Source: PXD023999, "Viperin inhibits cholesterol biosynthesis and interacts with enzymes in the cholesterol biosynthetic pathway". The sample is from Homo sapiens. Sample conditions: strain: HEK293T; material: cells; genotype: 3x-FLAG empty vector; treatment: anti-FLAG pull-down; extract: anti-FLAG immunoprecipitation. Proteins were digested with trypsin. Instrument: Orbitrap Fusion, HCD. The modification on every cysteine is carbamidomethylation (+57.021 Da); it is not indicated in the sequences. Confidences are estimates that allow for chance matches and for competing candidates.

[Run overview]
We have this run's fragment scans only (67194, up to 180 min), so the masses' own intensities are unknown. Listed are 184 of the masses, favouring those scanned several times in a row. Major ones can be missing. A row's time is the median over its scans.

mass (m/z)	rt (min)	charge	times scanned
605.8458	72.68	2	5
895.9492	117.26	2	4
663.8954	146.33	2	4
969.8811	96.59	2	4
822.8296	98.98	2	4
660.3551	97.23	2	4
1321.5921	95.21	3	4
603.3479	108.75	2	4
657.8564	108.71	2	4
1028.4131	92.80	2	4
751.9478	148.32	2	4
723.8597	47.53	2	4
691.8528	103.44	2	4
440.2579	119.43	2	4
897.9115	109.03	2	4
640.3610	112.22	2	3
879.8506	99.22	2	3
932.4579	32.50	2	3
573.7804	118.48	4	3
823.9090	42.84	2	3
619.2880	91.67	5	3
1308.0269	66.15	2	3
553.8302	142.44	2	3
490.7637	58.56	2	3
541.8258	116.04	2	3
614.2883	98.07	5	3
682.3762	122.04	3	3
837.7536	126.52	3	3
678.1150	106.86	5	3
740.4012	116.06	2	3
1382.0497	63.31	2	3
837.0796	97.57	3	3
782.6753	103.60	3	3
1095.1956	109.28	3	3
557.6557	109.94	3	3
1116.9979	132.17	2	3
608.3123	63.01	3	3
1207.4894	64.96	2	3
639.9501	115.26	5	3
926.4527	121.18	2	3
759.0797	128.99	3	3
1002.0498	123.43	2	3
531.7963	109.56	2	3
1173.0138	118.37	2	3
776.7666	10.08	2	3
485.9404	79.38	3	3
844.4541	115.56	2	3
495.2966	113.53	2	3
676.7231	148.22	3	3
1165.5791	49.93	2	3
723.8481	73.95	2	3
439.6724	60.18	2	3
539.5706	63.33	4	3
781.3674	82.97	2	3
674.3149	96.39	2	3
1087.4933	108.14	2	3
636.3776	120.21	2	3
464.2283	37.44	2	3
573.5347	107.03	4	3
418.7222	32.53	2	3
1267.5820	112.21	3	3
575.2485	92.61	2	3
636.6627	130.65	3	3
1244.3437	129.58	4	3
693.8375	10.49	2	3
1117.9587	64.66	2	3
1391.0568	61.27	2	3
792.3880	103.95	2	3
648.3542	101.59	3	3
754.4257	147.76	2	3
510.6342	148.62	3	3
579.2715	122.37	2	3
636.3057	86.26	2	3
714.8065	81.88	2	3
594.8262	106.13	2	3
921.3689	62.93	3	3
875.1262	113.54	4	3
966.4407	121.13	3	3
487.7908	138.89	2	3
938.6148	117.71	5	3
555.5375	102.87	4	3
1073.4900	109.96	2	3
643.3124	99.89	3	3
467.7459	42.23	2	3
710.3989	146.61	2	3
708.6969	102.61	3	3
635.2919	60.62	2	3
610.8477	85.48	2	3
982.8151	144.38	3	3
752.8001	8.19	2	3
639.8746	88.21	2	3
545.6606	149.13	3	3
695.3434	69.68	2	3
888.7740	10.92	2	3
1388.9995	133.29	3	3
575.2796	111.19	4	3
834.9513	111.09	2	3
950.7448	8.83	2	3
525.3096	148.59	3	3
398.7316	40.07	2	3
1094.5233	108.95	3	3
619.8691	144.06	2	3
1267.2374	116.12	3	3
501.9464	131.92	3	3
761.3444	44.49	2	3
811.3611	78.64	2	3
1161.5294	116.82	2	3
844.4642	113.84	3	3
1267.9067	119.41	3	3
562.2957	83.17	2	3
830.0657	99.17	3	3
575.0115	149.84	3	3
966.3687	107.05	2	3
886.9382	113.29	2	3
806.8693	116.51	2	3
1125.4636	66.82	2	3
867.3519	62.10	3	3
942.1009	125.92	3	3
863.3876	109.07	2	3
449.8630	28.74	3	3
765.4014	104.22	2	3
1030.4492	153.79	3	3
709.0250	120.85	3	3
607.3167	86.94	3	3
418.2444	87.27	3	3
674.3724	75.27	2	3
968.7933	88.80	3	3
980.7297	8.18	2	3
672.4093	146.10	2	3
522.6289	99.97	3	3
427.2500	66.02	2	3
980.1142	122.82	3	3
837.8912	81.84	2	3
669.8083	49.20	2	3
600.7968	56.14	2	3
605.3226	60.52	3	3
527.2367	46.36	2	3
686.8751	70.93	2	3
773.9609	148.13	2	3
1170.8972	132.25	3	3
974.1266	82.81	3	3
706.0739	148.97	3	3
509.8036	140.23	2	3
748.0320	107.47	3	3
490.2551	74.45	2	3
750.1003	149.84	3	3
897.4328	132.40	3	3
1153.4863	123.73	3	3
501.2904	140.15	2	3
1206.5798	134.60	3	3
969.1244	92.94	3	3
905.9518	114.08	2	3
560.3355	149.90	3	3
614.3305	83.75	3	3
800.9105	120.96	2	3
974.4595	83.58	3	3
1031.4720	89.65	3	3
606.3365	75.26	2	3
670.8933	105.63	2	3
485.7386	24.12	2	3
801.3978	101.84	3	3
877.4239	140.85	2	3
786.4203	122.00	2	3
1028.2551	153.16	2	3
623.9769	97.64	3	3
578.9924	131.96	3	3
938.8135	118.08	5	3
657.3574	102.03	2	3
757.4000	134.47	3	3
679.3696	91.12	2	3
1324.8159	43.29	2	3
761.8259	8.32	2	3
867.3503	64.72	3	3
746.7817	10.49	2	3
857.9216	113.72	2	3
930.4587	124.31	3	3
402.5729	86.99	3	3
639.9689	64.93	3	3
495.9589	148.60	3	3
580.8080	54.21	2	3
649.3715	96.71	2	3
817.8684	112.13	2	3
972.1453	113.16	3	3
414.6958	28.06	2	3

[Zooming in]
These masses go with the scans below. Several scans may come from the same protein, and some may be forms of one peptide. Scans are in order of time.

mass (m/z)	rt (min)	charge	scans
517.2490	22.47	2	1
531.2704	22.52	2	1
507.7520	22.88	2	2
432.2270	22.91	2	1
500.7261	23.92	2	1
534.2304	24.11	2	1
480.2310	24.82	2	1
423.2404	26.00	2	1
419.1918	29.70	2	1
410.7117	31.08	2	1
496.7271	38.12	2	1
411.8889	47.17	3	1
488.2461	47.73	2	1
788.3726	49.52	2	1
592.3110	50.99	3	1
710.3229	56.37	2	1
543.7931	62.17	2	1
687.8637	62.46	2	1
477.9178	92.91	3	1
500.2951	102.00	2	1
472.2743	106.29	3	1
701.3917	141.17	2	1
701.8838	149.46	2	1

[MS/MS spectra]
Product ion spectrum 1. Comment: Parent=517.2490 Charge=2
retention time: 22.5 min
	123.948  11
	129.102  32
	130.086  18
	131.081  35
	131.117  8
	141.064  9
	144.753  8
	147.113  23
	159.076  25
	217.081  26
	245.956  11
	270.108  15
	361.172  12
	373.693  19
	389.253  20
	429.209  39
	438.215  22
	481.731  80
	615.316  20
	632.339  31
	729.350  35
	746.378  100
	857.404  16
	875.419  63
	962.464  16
Matched peaks: [(746.378, "y6"), (481.731, "y8++"), (875.419, "y7"), (429.209, "y7-H2O++"), (729.350, "y6-NH3"), (131.081, "a2"), (129.102, "y1-H2O"), (632.339, "y5"), (217.081, "int. SE"), (159.076, "b2"), (147.113, "y1"), (438.215, "y7++"), (615.316, "y5-NH3"), (389.253, "y3"), (373.693, "y6++"), (130.086, "y1-NH3"), (857.404, "y7-H2O"), (962.464, "y8"), (270.108, "b3-H2O"), (141.064, "b2-H2O")]
Best candidate: ASENNENKK (very strong, 99%)
From: Protein PRRC2C (PRRC2C, Q9Y520)

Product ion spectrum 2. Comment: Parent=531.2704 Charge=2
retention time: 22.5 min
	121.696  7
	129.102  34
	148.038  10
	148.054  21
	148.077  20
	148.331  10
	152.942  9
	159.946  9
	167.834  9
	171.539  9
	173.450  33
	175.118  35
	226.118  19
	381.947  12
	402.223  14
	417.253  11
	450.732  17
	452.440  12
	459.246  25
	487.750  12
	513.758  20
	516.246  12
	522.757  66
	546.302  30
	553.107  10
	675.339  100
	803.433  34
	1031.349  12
Matched peaks: [(675.339, "y5"), (522.757, "precursor-NH3++"), (175.118, "y1"), (803.433, "y6"), (546.302, "y4"), (459.246, "y7++"), (450.732, "y7-NH3++"), (402.223, "y6++"), (516.246, "b5"), (487.750, "y8++"), (417.253, "y3")]
Best candidate: SGNKEENKR (very strong, 99%)
From: Dual specificity mitogen-activated protein kinase kinase 7 (MAP2K7, O14733)

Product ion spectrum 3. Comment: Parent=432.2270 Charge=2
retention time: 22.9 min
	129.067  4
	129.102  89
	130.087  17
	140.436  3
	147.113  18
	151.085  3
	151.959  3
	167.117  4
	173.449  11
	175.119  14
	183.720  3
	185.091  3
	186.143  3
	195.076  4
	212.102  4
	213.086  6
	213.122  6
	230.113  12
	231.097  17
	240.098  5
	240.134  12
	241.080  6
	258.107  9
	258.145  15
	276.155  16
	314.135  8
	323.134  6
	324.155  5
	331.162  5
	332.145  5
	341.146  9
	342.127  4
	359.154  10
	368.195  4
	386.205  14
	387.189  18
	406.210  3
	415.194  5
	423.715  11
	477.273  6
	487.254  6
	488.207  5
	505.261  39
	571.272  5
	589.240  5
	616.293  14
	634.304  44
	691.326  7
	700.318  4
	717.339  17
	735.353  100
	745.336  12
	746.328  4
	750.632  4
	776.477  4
Matched peaks: [(735.353, "y6"), (129.102, "y1-H2O"), (634.304, "y5"), (505.261, "y4"), (147.113, "y1"), (387.189, "y3-NH3"), (130.087, "y1-NH3"), (717.339, "b6"), (231.097, "int. TE"), (276.155, "y2"), (258.145, "y2-H2O"), (616.293, "y5-H2O"), (386.205, "y3-H2O"), (230.113, "int. TQ"), (423.715, "precursor-NH3++"), (359.154, "int. ETQ"), (341.146, "int. ETQ-H2O"), (258.107, "int. QE"), (314.135, "int. TET-H2O"), (213.086, "int. TE-H2O"), (213.122, "b2-NH3"), (487.254, "y4-H2O"), (332.145, "int. TET"), (571.272, "b5-NH3"), (240.098, "int. QE-H2O"), (700.318, "b6-NH3"), (212.102, "int. TQ-H2O")]
Best candidate: KTETQEK (very strong, 99%)
From: Thymosin beta-10 (TMSB10, P63313) (or a close relative)

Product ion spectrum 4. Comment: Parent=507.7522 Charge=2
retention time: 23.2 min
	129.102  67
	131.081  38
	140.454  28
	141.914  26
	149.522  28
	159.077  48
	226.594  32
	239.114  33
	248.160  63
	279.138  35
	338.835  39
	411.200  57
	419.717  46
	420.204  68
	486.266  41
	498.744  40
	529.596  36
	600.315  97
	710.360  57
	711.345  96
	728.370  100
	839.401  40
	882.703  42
Matched peaks: [(728.370, "y6"), (600.315, "y5"), (711.345, "y6-NH3"), (420.204, "y7-NH3++"), (129.102, "y1-H2O"), (248.160, "y2"), (710.360, "y6-H2O"), (159.077, "b2"), (419.717, "y7-H2O++"), (486.266, "y4"), (839.401, "y7-NH3"), (498.744, "precursor-H2O++"), (131.081, "a2"), (239.114, "int. TH")]
Best candidate: TGQQNTHTK (very strong, 99%)
From: Neurofibromin (NF1, P21359)

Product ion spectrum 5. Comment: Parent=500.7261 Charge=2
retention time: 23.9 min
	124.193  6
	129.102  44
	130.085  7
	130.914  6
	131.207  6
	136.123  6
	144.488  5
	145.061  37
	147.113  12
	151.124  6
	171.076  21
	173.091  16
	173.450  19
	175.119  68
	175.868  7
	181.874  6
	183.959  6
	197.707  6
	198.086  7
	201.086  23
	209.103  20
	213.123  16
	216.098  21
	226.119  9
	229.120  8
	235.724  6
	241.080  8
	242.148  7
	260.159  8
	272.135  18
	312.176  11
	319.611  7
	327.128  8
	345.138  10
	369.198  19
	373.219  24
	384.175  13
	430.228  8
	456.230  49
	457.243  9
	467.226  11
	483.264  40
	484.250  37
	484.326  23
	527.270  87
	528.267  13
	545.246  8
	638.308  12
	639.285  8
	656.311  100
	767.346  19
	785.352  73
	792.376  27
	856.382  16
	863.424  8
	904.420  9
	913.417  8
Matched peaks: [(656.311, "y6"), (527.270, "y5"), (785.352, "y7"), (175.119, "y1"), (456.230, "y4"), (145.061, "b2"), (201.086, "int. AE"), (216.098, "b3"), (369.198, "y3"), (767.346, "y7-H2O"), (856.382, "y8"), (173.091, "int. AE-CO"), (384.175, "y7-H2O++"), (638.308, "y6-H2O"), (312.176, "y2"), (345.138, "b4"), (639.285, "y6-NH3"), (327.128, "b4-H2O"), (913.417, "y9"), (198.086, "b3-H2O")]
Best candidate: SGAEEASGHR (very strong, 99%)
From: Nucleolar MIF4G domain-containing protein 1 (NOM1, Q5C9Z4)

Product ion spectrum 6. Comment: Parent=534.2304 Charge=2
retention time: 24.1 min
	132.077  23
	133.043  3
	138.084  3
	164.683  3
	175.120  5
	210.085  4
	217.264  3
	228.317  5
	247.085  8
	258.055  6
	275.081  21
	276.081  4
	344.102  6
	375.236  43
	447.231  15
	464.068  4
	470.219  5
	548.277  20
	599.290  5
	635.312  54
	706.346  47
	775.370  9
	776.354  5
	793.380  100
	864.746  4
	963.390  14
Matched peaks: [(793.380, "y8"), (635.312, "y6"), (706.346, "y7"), (275.081, "b2"), (548.277, "y5"), (447.231, "y4"), (775.370, "y8-H2O"), (247.085, "a2"), (344.102, "b3-H2O"), (258.055, "b2-NH3"), (776.354, "y8-NH3"), (175.120, "y1"), (133.043, "immonium C(cam)")]
Best candidate: NCSASTSQGR (very strong, 99%)
From: ADP-ribosylation factor-like protein 6-interacting protein 4 (ARL6IP4, Q66PJ3)

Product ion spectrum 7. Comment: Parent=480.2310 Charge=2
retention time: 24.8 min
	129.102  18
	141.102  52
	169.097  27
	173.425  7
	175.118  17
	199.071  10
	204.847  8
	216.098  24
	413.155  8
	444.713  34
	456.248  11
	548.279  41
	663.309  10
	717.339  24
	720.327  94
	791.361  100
Matched peaks: [(791.361, "y8"), (720.327, "y7"), (141.102, "a2"), (548.279, "y5"), (444.713, "y9++"), (169.097, "b2"), (216.098, "int. SQ"), (175.118, "y1"), (663.309, "y6")]
Best candidate: APAGDGSQTR (very strong, 99%)
From: HAUS augmin-like complex subunit 8 (HAUS8, Q9BT25)

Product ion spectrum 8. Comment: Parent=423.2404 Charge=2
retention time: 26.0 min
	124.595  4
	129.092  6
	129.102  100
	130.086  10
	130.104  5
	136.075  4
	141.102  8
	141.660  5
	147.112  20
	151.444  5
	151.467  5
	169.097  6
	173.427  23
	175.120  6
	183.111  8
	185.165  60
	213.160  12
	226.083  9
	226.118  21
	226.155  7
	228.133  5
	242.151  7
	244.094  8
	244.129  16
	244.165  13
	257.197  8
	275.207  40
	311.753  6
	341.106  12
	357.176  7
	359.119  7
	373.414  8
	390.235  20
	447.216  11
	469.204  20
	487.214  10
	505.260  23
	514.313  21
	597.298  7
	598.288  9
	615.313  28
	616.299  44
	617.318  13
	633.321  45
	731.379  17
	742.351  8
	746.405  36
Matched peaks: [(129.102, "y1-H2O"), (185.165, "a2"), (633.321, "y5"), (616.299, "y5-NH3"), (275.207, "y2"), (746.405, "y6"), (615.313, "y5-H2O"), (505.260, "y4"), (390.235, "y3"), (147.112, "y1"), (244.129, "y4-H2O++"), (213.160, "b2"), (487.214, "int. QDDK"), (130.086, "y1-NH3"), (257.197, "y2-H2O"), (244.094, "int. QD"), (357.176, "int. LQD"), (242.151, "int. LQ"), (359.119, "int. QDD"), (130.104, "y1-H2O isotope")]
Best candidate: VLQDDKK (very strong, 99%)
From: Large proline-rich protein BAG6 (BAG6, P46379)

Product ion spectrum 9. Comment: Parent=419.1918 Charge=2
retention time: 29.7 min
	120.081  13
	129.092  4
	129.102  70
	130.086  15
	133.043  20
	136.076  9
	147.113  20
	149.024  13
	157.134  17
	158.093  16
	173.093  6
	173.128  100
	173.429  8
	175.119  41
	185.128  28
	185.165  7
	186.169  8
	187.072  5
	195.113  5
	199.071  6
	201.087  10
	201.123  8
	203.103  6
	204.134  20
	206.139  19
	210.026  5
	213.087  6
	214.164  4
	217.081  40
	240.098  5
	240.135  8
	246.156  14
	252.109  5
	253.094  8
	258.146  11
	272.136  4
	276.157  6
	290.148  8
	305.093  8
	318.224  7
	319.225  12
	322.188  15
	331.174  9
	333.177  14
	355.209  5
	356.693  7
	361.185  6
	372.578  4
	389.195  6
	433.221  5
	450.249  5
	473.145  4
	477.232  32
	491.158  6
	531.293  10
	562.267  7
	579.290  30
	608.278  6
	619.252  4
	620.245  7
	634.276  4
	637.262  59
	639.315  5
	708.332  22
Matched peaks: [(173.128, "a2"), (129.102, "y1-H2O"), (637.262, "y6"), (477.232, "y5"), (147.113, "y1"), (133.043, "immonium C(cam)"), (130.086, "y1-NH3"), (333.177, "y3"), (258.146, "y2-H2O"), (201.123, "b2"), (305.093, "int. CGS"), (276.157, "y2"), (619.252, "y6-H2O")]
Best candidate: SLCGSGEK (very strong, 98%)
From: Nucleolar MIF4G domain-containing protein 1 (NOM1, Q5C9Z4)

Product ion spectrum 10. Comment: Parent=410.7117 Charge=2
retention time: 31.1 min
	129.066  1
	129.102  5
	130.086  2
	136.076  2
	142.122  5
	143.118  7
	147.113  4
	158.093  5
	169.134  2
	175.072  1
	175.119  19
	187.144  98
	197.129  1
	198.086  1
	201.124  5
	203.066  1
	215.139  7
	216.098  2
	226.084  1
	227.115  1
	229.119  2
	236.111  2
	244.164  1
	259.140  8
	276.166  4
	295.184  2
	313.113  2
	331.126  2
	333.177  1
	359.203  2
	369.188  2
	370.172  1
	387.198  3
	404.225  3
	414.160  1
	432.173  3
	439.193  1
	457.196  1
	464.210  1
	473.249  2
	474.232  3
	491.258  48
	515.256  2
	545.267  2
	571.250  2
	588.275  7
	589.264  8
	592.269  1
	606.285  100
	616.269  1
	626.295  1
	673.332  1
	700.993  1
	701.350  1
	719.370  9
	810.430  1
Matched peaks: [(606.285, "y5"), (187.144, "a2"), (491.258, "y4"), (175.119, "y1"), (719.370, "y6"), (589.264, "y5-NH3"), (259.140, "y2-NH3"), (215.139, "b2"), (588.275, "y5-H2O"), (201.124, "int. LD-CO"), (158.093, "y1-NH3"), (276.166, "y2"), (387.198, "y3-NH3"), (474.232, "y4-NH3"), (404.225, "y3"), (432.173, "int. DSQT"), (313.113, "int. DSQ-H2O"), (229.119, "int. LD"), (473.249, "y4-H2O"), (216.098, "int. SQ"), (331.126, "int. DSQ"), (203.066, "int. DS"), (197.129, "b2-H2O"), (701.350, "y6-H2O"), (198.086, "int. SQ-H2O"), (175.072, "int. DS-CO")]
Best candidate: TLDSQTR (very strong, 99%)
From: Large proline-rich protein BAG6 (BAG6, P46379)

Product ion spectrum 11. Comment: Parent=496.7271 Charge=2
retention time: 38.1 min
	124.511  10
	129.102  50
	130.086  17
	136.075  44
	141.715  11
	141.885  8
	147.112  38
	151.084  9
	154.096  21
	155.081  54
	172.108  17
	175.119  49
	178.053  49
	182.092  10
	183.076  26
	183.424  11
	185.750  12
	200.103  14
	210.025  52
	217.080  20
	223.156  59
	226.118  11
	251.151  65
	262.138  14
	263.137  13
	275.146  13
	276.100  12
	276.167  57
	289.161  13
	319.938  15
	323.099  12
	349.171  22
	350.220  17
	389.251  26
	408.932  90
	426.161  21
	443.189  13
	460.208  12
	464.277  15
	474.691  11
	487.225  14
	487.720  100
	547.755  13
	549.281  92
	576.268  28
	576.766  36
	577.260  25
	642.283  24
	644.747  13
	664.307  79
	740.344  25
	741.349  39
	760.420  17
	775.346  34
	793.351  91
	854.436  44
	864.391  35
Matched peaks: [(487.720, "precursor-H2O++"), (549.281, "y4"), (793.351, "y6"), (664.307, "y5"), (276.167, "y2"), (175.119, "y1"), (864.391, "y7"), (775.346, "y6-H2O"), (183.076, "b2-NH3"), (389.251, "y3"), (426.161, "b4-H2O"), (172.108, "a2"), (200.103, "b2"), (275.146, "y4++"), (182.092, "b2-H2O")]
Best candidate: QAEDCITR (very strong, 99%)
From: Glutathione S-transferase LANCL1 (LANCL1, O43813)

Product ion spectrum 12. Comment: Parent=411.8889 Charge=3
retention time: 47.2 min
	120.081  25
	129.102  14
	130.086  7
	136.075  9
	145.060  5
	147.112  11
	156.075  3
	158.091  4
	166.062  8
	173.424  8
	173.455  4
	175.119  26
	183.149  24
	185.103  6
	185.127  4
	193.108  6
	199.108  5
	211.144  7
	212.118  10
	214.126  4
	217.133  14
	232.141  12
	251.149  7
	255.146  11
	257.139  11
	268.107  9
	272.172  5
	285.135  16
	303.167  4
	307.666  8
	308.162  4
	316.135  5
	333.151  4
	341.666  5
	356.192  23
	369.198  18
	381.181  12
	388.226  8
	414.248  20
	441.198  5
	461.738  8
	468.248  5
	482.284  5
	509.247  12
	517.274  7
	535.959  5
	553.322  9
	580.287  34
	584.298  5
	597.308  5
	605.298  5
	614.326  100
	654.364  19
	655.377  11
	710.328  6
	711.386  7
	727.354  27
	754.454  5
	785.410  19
Matched peaks: [(580.287, "b5"), (175.119, "y1"), (654.364, "y6"), (785.410, "y7"), (369.198, "y3"), (232.141, "y2"), (553.322, "y5"), (461.738, "y8++"), (185.103, "y3++"), (482.284, "y4"), (199.108, "b2"), (308.162, "y8+++"), (158.091, "y1-NH3")]
Best candidate: TPLHMTALHGR (very strong, 99%)
From: Serine/threonine-protein phosphatase 6 regulatory ankyrin repeat subunit A (ANKRD28, O15084)

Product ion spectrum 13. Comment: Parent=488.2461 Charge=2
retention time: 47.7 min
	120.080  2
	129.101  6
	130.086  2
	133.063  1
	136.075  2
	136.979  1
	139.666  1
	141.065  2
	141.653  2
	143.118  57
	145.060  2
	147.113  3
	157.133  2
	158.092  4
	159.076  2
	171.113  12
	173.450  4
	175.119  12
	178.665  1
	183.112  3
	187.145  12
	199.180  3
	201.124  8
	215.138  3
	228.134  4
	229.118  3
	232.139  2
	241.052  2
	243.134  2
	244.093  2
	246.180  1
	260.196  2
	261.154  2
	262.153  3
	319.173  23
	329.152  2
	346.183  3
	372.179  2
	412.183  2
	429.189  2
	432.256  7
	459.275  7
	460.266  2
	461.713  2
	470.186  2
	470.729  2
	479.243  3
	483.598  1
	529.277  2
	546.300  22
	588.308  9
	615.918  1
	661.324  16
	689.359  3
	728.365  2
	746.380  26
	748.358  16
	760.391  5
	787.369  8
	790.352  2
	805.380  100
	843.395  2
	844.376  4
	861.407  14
Matched peaks: [(746.380, "y7"), (861.407, "y8"), (175.119, "y1"), (588.308, "y5"), (201.124, "a2"), (158.092, "y1-NH3"), (844.376, "y8-NH3"), (689.359, "y6"), (346.183, "y3"), (229.118, "b2"), (843.395, "y8-H2O"), (728.365, "y7-H2O"), (232.139, "y2")]
Best candidate: LDGTEINGR as its M+1 isotope (strong, 90%)
From: Serine/arginine-rich splicing factor 6 (SRSF6, Q13247)

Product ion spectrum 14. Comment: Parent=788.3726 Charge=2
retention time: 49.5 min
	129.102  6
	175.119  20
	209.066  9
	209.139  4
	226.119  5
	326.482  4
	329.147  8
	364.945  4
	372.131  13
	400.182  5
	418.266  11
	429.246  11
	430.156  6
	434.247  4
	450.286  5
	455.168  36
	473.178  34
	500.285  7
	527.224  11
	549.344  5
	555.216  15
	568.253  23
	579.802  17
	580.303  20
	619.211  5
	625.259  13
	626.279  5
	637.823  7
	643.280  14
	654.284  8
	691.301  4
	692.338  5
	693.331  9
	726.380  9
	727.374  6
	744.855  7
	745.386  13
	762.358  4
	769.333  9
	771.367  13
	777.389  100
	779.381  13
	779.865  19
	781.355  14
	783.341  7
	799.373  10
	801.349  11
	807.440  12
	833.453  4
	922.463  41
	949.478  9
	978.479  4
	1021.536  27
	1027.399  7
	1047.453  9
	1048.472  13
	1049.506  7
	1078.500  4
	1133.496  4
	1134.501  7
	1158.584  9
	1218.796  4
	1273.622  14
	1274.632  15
Matched peaks: [(922.463, "y7"), (1021.536, "y8"), (175.119, "y1"), (580.303, "y9++ isotope"), (779.865, "precursor-NH3++"), (579.802, "y9++"), (555.216, "b5"), (1274.632, "y10 isotope"), (1273.622, "y10"), (779.381, "precursor-H2O++"), (807.440, "y6"), (527.224, "a5"), (1158.584, "y9"), (654.284, "b6"), (1027.399, "b9"), (744.855, "y12++"), (692.338, "y11-H2O++"), (450.286, "y3"), (549.344, "y4")]
Best candidate: SSQDHVDEEVFKR (very strong, 99%)
From: Serine/threonine-protein kinase RIO1 (RIOK1, Q9BRS2)

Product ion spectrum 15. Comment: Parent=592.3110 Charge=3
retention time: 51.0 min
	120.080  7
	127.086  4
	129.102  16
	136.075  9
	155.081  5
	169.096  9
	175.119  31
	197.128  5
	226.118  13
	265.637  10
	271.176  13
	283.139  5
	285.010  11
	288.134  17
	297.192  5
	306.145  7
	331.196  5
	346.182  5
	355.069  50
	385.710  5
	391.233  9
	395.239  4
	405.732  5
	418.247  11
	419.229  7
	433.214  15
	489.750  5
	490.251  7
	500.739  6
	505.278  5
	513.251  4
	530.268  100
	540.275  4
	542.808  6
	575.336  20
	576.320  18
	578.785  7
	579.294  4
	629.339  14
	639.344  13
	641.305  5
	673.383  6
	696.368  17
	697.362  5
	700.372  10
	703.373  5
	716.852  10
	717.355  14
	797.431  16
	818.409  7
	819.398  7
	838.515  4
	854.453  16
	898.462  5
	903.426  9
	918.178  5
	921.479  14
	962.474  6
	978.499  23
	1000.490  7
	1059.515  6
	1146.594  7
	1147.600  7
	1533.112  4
Matched peaks: [(530.268, "y6"), (175.119, "y1"), (978.499, "b10"), (696.368, "b7"), (797.431, "y9"), (854.453, "y10"), (433.214, "y5"), (629.339, "y7"), (921.479, "b9"), (226.118, "int. PQ"), (639.344, "b6"), (265.637, "y6++"), (700.372, "y8"), (169.096, "b2-NH3"), (1147.600, "b12 isotope"), (1146.594, "b12"), (197.128, "int. VP"), (155.081, "int. GP"), (346.182, "y4"), (489.750, "b10++"), (283.139, "int. GPQ"), (127.086, "int. GP-CO"), (540.275, "b5")]
Best candidate: KGPQEVGPQGPAVPSGGGR (very strong, 99%)
From: Chromosome transmission fidelity protein 18 homolog (CHTF18, Q8WVB6)

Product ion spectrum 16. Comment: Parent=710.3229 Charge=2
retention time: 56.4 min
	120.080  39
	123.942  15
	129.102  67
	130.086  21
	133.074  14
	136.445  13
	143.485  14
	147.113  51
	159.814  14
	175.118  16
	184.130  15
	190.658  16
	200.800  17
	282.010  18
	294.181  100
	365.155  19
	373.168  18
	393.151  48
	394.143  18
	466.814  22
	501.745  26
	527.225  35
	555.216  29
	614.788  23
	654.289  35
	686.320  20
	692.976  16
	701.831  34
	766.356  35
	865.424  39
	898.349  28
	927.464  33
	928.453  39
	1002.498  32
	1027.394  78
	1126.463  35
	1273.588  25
Against scan 14, the neutral mass is about 156.10 Da lighter. The peaks in common include that scan's b5, b6 and b9. Shifted by that mass, divided by the ion's charge: that scan's y3 to 294.181 (y2 here), y7 to 766.356 (y6 here), y8 to 865.424 (y7 here), y9 to 1002.498 (y8 here), y9++ to 501.745 (y8++ here).
Matched peaks: [(294.181, "y2"), (1027.394, "b9"), (129.102, "y1-H2O"), (147.113, "y1"), (120.080, "immonium F"), (865.424, "y7"), (766.356, "y6"), (654.289, "b6"), (1126.463, "b10"), (1002.498, "y8"), (555.216, "b5"), (898.349, "b8"), (501.745, "y8++"), (614.788, "y10-NH3++"), (130.086, "y1-NH3")]
Best candidate: SSQDHVDEEVFK (very strong, 99%)
From: Serine/threonine-protein kinase RIO1 (RIOK1, Q9BRS2)

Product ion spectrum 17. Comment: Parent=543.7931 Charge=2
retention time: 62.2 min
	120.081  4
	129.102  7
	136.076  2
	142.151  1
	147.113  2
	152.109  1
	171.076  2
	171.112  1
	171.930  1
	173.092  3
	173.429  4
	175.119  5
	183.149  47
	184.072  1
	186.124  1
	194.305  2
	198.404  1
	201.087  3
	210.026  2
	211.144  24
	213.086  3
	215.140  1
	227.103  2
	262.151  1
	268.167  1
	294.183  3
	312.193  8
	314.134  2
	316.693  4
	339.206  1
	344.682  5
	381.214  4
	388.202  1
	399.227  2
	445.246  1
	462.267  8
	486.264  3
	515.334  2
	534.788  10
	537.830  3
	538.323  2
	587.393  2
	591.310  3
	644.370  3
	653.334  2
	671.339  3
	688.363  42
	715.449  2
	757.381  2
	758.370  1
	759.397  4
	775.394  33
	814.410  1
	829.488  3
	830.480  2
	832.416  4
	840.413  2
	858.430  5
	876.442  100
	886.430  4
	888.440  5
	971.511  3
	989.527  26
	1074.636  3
Matched peaks: [(876.442, "y8"), (183.149, "a2"), (688.363, "y6"), (775.394, "y7"), (989.527, "y9"), (211.144, "b2"), (534.788, "precursor-H2O++"), (462.267, "y4"), (312.193, "b3"), (175.119, "y1"), (858.430, "y8-H2O"), (344.682, "y6++"), (381.214, "b4-H2O"), (971.511, "y9-H2O"), (671.339, "y6-NH3"), (591.310, "y5"), (486.264, "y9-H2O++"), (294.183, "b3-H2O"), (399.227, "b4"), (227.103, "int. PE"), (757.381, "y7-H2O"), (314.134, "int. SPE"), (758.370, "y7-NH3"), (215.140, "int. LT"), (388.202, "y7++"), (445.246, "y4-NH3"), (262.151, "y2")]
Best candidate: PLTSPESLSR (very strong, 99%)
From: Large proline-rich protein BAG6 (BAG6, P46379)

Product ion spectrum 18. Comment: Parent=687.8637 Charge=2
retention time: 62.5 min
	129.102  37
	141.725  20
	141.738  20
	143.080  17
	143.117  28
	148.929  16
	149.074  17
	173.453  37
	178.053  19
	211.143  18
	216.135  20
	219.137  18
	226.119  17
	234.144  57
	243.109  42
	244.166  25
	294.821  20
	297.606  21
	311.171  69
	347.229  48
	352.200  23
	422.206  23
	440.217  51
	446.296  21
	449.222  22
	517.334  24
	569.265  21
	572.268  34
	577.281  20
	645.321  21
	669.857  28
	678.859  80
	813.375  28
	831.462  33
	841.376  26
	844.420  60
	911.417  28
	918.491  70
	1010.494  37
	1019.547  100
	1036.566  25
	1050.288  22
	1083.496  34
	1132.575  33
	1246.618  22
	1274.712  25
Matched peaks: [(1019.547, "y10"), (678.859, "precursor-H2O++"), (918.491, "y9"), (234.144, "y2"), (440.217, "b5-NH3"), (347.229, "y3"), (243.109, "b3"), (129.102, "y1-H2O"), (1010.494, "b11-H2O"), (831.462, "y8"), (911.417, "b10-H2O"), (841.376, "b9-NH3"), (517.334, "y5"), (446.296, "y4"), (216.135, "y2-H2O"), (143.080, "int. AA")]
Best candidate: QGGITSDQAAVISK (very strong, 99%)
From: COMM domain-containing protein 1 (COMMD1, Q8N668)

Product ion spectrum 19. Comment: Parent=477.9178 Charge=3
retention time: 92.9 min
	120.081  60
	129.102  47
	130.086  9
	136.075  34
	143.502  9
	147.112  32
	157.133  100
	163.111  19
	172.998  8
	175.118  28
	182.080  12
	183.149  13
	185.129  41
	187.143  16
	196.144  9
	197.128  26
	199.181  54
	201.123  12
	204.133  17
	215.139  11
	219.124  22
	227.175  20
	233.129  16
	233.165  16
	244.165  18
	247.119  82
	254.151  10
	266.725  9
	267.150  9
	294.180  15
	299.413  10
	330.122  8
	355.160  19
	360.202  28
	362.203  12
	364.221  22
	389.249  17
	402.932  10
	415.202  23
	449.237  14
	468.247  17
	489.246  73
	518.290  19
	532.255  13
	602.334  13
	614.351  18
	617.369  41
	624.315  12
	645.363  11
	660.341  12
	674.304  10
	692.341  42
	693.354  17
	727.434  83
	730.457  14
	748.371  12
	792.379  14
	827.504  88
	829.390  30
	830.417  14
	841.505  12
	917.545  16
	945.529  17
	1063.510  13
Matched peaks: [(157.133, "a2"), (120.081, "immonium F"), (129.102, "y1-H2O"), (692.341, "y7"), (185.129, "b2"), (147.112, "y1"), (829.390, "y8"), (415.202, "y8++"), (204.133, "y2"), (449.237, "y5"), (532.255, "y10++"), (1063.510, "y10"), (362.203, "y4"), (624.315, "y12++"), (130.086, "y1-NH3")]
Best candidate: ALALSFHGWSGTGK (very strong, 99%)
From: Torsin-3A (TOR3A, Q9H497)

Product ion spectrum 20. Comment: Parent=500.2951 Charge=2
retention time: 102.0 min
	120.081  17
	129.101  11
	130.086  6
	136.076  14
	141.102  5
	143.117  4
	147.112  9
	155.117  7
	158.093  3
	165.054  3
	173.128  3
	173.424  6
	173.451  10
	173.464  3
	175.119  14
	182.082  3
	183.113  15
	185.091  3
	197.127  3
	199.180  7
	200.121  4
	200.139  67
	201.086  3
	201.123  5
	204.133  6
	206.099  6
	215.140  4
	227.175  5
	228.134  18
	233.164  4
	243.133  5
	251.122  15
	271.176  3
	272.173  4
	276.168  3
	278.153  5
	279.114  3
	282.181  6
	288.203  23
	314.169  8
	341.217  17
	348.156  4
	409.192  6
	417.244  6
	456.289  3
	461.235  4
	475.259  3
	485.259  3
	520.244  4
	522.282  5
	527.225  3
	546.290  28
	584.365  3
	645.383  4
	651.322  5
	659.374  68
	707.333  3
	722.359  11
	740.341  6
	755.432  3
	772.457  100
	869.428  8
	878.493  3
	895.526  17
Matched peaks: [(772.457, "y6"), (659.374, "y5"), (200.139, "a2"), (546.290, "y4"), (288.203, "y2"), (228.134, "b2"), (341.217, "b3"), (175.119, "y1"), (199.180, "int. LL-CO"), (417.244, "y3"), (243.133, "int. LE"), (227.175, "int. LL"), (215.140, "int. LE-CO"), (271.176, "y2-NH3"), (485.259, "int. LLEE"), (755.432, "y6-NH3"), (158.093, "y1-NH3")]
Best candidate: NLLLEEIR (very strong, 99%)
From: ATPase family AAA domain-containing protein 5 (ATAD5, Q96QE3)

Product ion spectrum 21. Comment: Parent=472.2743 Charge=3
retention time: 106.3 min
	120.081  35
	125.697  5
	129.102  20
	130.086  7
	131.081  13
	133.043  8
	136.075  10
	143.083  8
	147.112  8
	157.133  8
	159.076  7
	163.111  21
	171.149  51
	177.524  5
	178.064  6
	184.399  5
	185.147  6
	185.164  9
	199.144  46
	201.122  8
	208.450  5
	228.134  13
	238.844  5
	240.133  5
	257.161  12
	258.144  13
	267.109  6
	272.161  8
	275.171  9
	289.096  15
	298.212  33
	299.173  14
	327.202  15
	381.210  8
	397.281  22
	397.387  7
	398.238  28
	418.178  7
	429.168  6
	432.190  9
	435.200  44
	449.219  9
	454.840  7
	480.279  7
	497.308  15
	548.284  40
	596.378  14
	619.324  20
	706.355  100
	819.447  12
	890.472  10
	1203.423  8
Matched peaks: [(706.355, "y6"), (171.149, "a2"), (199.144, "b2"), (435.200, "y3"), (548.284, "y4"), (298.212, "b3"), (398.238, "int. VVQA"), (397.281, "b4"), (619.324, "y5"), (129.102, "y1-H2O"), (289.096, "int. CQ"), (327.202, "int. VVQ"), (596.378, "b6"), (299.173, "int. VQA"), (228.134, "int. VQ"), (131.081, "int. SA-CO"), (258.144, "y2-NH3"), (819.447, "y7"), (257.161, "y2-H2O"), (890.472, "y8"), (432.190, "int. SALC"), (275.171, "y2"), (133.043, "immonium C(cam)"), (147.112, "y1"), (272.161, "int. AIS"), (201.122, "int. IS"), (130.086, "y1-NH3"), (418.178, "y3-NH3"), (159.076, "int. SA")]
Best candidate: VVVVQAISALCQK (very strong, 99%)
From: Coatomer subunit gamma-1 (COPG1, Q9Y678) (or a close relative)

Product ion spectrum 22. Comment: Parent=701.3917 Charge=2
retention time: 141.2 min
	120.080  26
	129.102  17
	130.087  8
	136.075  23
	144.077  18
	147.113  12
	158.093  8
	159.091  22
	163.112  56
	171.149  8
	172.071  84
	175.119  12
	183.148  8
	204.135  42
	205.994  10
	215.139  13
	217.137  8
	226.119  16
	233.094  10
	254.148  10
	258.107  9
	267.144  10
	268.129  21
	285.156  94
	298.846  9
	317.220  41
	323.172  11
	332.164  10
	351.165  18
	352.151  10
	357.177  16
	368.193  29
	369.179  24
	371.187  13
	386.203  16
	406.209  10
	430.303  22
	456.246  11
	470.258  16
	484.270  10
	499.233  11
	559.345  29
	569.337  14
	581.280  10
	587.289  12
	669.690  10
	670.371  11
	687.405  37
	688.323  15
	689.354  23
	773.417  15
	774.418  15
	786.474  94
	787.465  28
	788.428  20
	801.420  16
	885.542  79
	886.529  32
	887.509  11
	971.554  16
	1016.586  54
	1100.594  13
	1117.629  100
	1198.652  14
Matched peaks: [(1117.629, "y10"), (285.156, "b3"), (786.474, "y7"), (172.071, "b2"), (885.542, "y8"), (1016.586, "y9"), (204.135, "y2"), (317.220, "y3"), (687.405, "y6"), (559.345, "y5"), (368.193, "b4-H2O"), (369.179, "b4-NH3"), (430.303, "y4"), (268.129, "b3-NH3"), (144.077, "a2"), (129.102, "y1-H2O"), (386.203, "b4"), (357.177, "int. VQE"), (470.258, "int. VQEL"), (1198.652, "b11"), (215.139, "int. LT"), (1100.594, "y10-NH3"), (147.113, "y1"), (456.246, "int. VVQE"), (499.233, "b5-H2O"), (233.094, "int. TM"), (332.164, "int. TMV"), (267.144, "b3-H2O"), (258.107, "int. QE"), (130.087, "y1-NH3")]
Best candidate: NGLTMVVQELLGK (very strong, 99%)
From: Serine/threonine-protein phosphatase 6 regulatory ankyrin repeat subunit A (ANKRD28, O15084)

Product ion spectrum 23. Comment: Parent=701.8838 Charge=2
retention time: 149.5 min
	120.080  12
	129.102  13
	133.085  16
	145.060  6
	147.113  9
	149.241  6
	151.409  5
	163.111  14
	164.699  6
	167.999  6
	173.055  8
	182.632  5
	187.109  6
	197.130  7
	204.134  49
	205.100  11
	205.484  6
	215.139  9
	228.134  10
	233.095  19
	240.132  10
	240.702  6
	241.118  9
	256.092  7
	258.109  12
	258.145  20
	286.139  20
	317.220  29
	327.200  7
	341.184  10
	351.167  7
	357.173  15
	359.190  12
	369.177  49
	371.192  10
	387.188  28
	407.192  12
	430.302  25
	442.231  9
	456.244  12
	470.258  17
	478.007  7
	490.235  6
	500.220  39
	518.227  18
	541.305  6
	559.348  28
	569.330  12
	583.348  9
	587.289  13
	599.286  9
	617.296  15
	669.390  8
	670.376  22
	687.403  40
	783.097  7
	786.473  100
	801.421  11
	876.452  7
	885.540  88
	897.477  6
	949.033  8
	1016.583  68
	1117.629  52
Compared with scan 22, this peptide measures about 0.98 Da heavier. The peaks in common include scan 22's y3, y4, y5, y6, y7, y8, y9 and y10. Shifted by that mass: that scan's b2 to 173.055, b3 to 286.139, b4 to 387.188.
Matched peaks: [(786.473, "y7"), (885.540, "y8"), (1016.583, "y9"), (1117.629, "y10"), (204.134, "y2"), (369.177, "b4-H2O"), (687.403, "y6"), (500.220, "b5-H2O"), (317.220, "y3"), (387.188, "b4"), (559.348, "y5"), (430.302, "y4"), (670.376, "y6-NH3"), (286.139, "b3"), (258.145, "a3"), (233.095, "int. TM"), (518.227, "b5"), (470.258, "int. VQEL"), (617.296, "b6"), (129.102, "y1-H2O"), (359.190, "a4"), (258.109, "int. QE"), (456.244, "int. VVQE"), (205.100, "int. TM-CO"), (228.134, "int. VQ"), (371.192, "int. QEL"), (147.113, "y1"), (215.139, "int. LT"), (599.286, "b6-H2O"), (669.390, "y6-H2O"), (173.055, "b2"), (197.130, "int. LT-H2O"), (327.200, "int. VVQ"), (490.235, "a5"), (187.109, "y2-NH3"), (145.060, "a2")]
Best candidate: N(+0.98)GLTMVVQELLGK (very strong, 99%)
From: Serine/threonine-protein phosphatase 6 regulatory ankyrin repeat subunit A (ANKRD28, O15084)

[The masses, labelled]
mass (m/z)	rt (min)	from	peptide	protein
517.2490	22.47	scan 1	ASENNENKK	PRRC2C
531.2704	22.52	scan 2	SGNKEENKR	MAP2K7
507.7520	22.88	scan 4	TGQQNTHTK	NF1
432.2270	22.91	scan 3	KTETQEK	TMSB10 (or a close relative)
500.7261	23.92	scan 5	SGAEEASGHR	NOM1
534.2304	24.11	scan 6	NCSASTSQGR	ARL6IP4
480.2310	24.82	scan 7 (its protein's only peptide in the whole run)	APAGDGSQTR	HAUS8 (rests on one peptide)
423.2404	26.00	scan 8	VLQDDKK	BAG6
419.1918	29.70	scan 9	SLCGSGEK	NOM1
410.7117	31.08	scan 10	TLDSQTR	BAG6
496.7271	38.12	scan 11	QAEDCITR	LANCL1
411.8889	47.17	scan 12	TPLHMTALHGR	ANKRD28
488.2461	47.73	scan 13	LDGTEINGR as its M+1 isotope	SRSF6
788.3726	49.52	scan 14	SSQDHVDEEVFKR	RIOK1
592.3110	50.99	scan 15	KGPQEVGPQGPAVPSGGGR	CHTF18
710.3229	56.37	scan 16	SSQDHVDEEVFK	RIOK1
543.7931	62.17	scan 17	PLTSPESLSR	BAG6
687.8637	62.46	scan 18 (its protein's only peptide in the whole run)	QGGITSDQAAVISK	COMMD1 (rests on one peptide)
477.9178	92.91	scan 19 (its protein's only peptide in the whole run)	ALALSFHGWSGTGK	TOR3A (rests on one peptide)
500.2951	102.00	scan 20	NLLLEEIR	ATAD5
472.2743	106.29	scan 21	VVVVQAISALCQK	COPG1 (or a close relative)
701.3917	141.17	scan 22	NGLTMVVQELLGK	ANKRD28
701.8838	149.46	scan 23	N(+0.98)GLTMVVQELLGK	ANKRD28

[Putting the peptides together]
- Scans 5 and 9: 2 peptides of Nucleolar MIF4G domain-containing protein 1 (NOM1, Q5C9Z4). These scans cover residues 114-123 and 330-337 of its 860 residues.
- Scans 8, 10 and 17: 3 peptides of Large proline-rich protein BAG6 (BAG6, P46379). These scans cover residues 23-29, 65-71 and 1078-1087 of its 1132 residues.
- Scans 12, 22 and 23: 2 peptides of Serine/threonine-protein phosphatase 6 regulatory ankyrin repeat subunit A (ANKRD28, O15084). These scans cover residues 308-318 and 936-948 of its 1053 residues.
- Scans 14 and 16: 2 peptides of Serine/threonine-protein kinase RIO1 (RIOK1, Q9BRS2). These scans cover residues 415-427 of its 568 residues.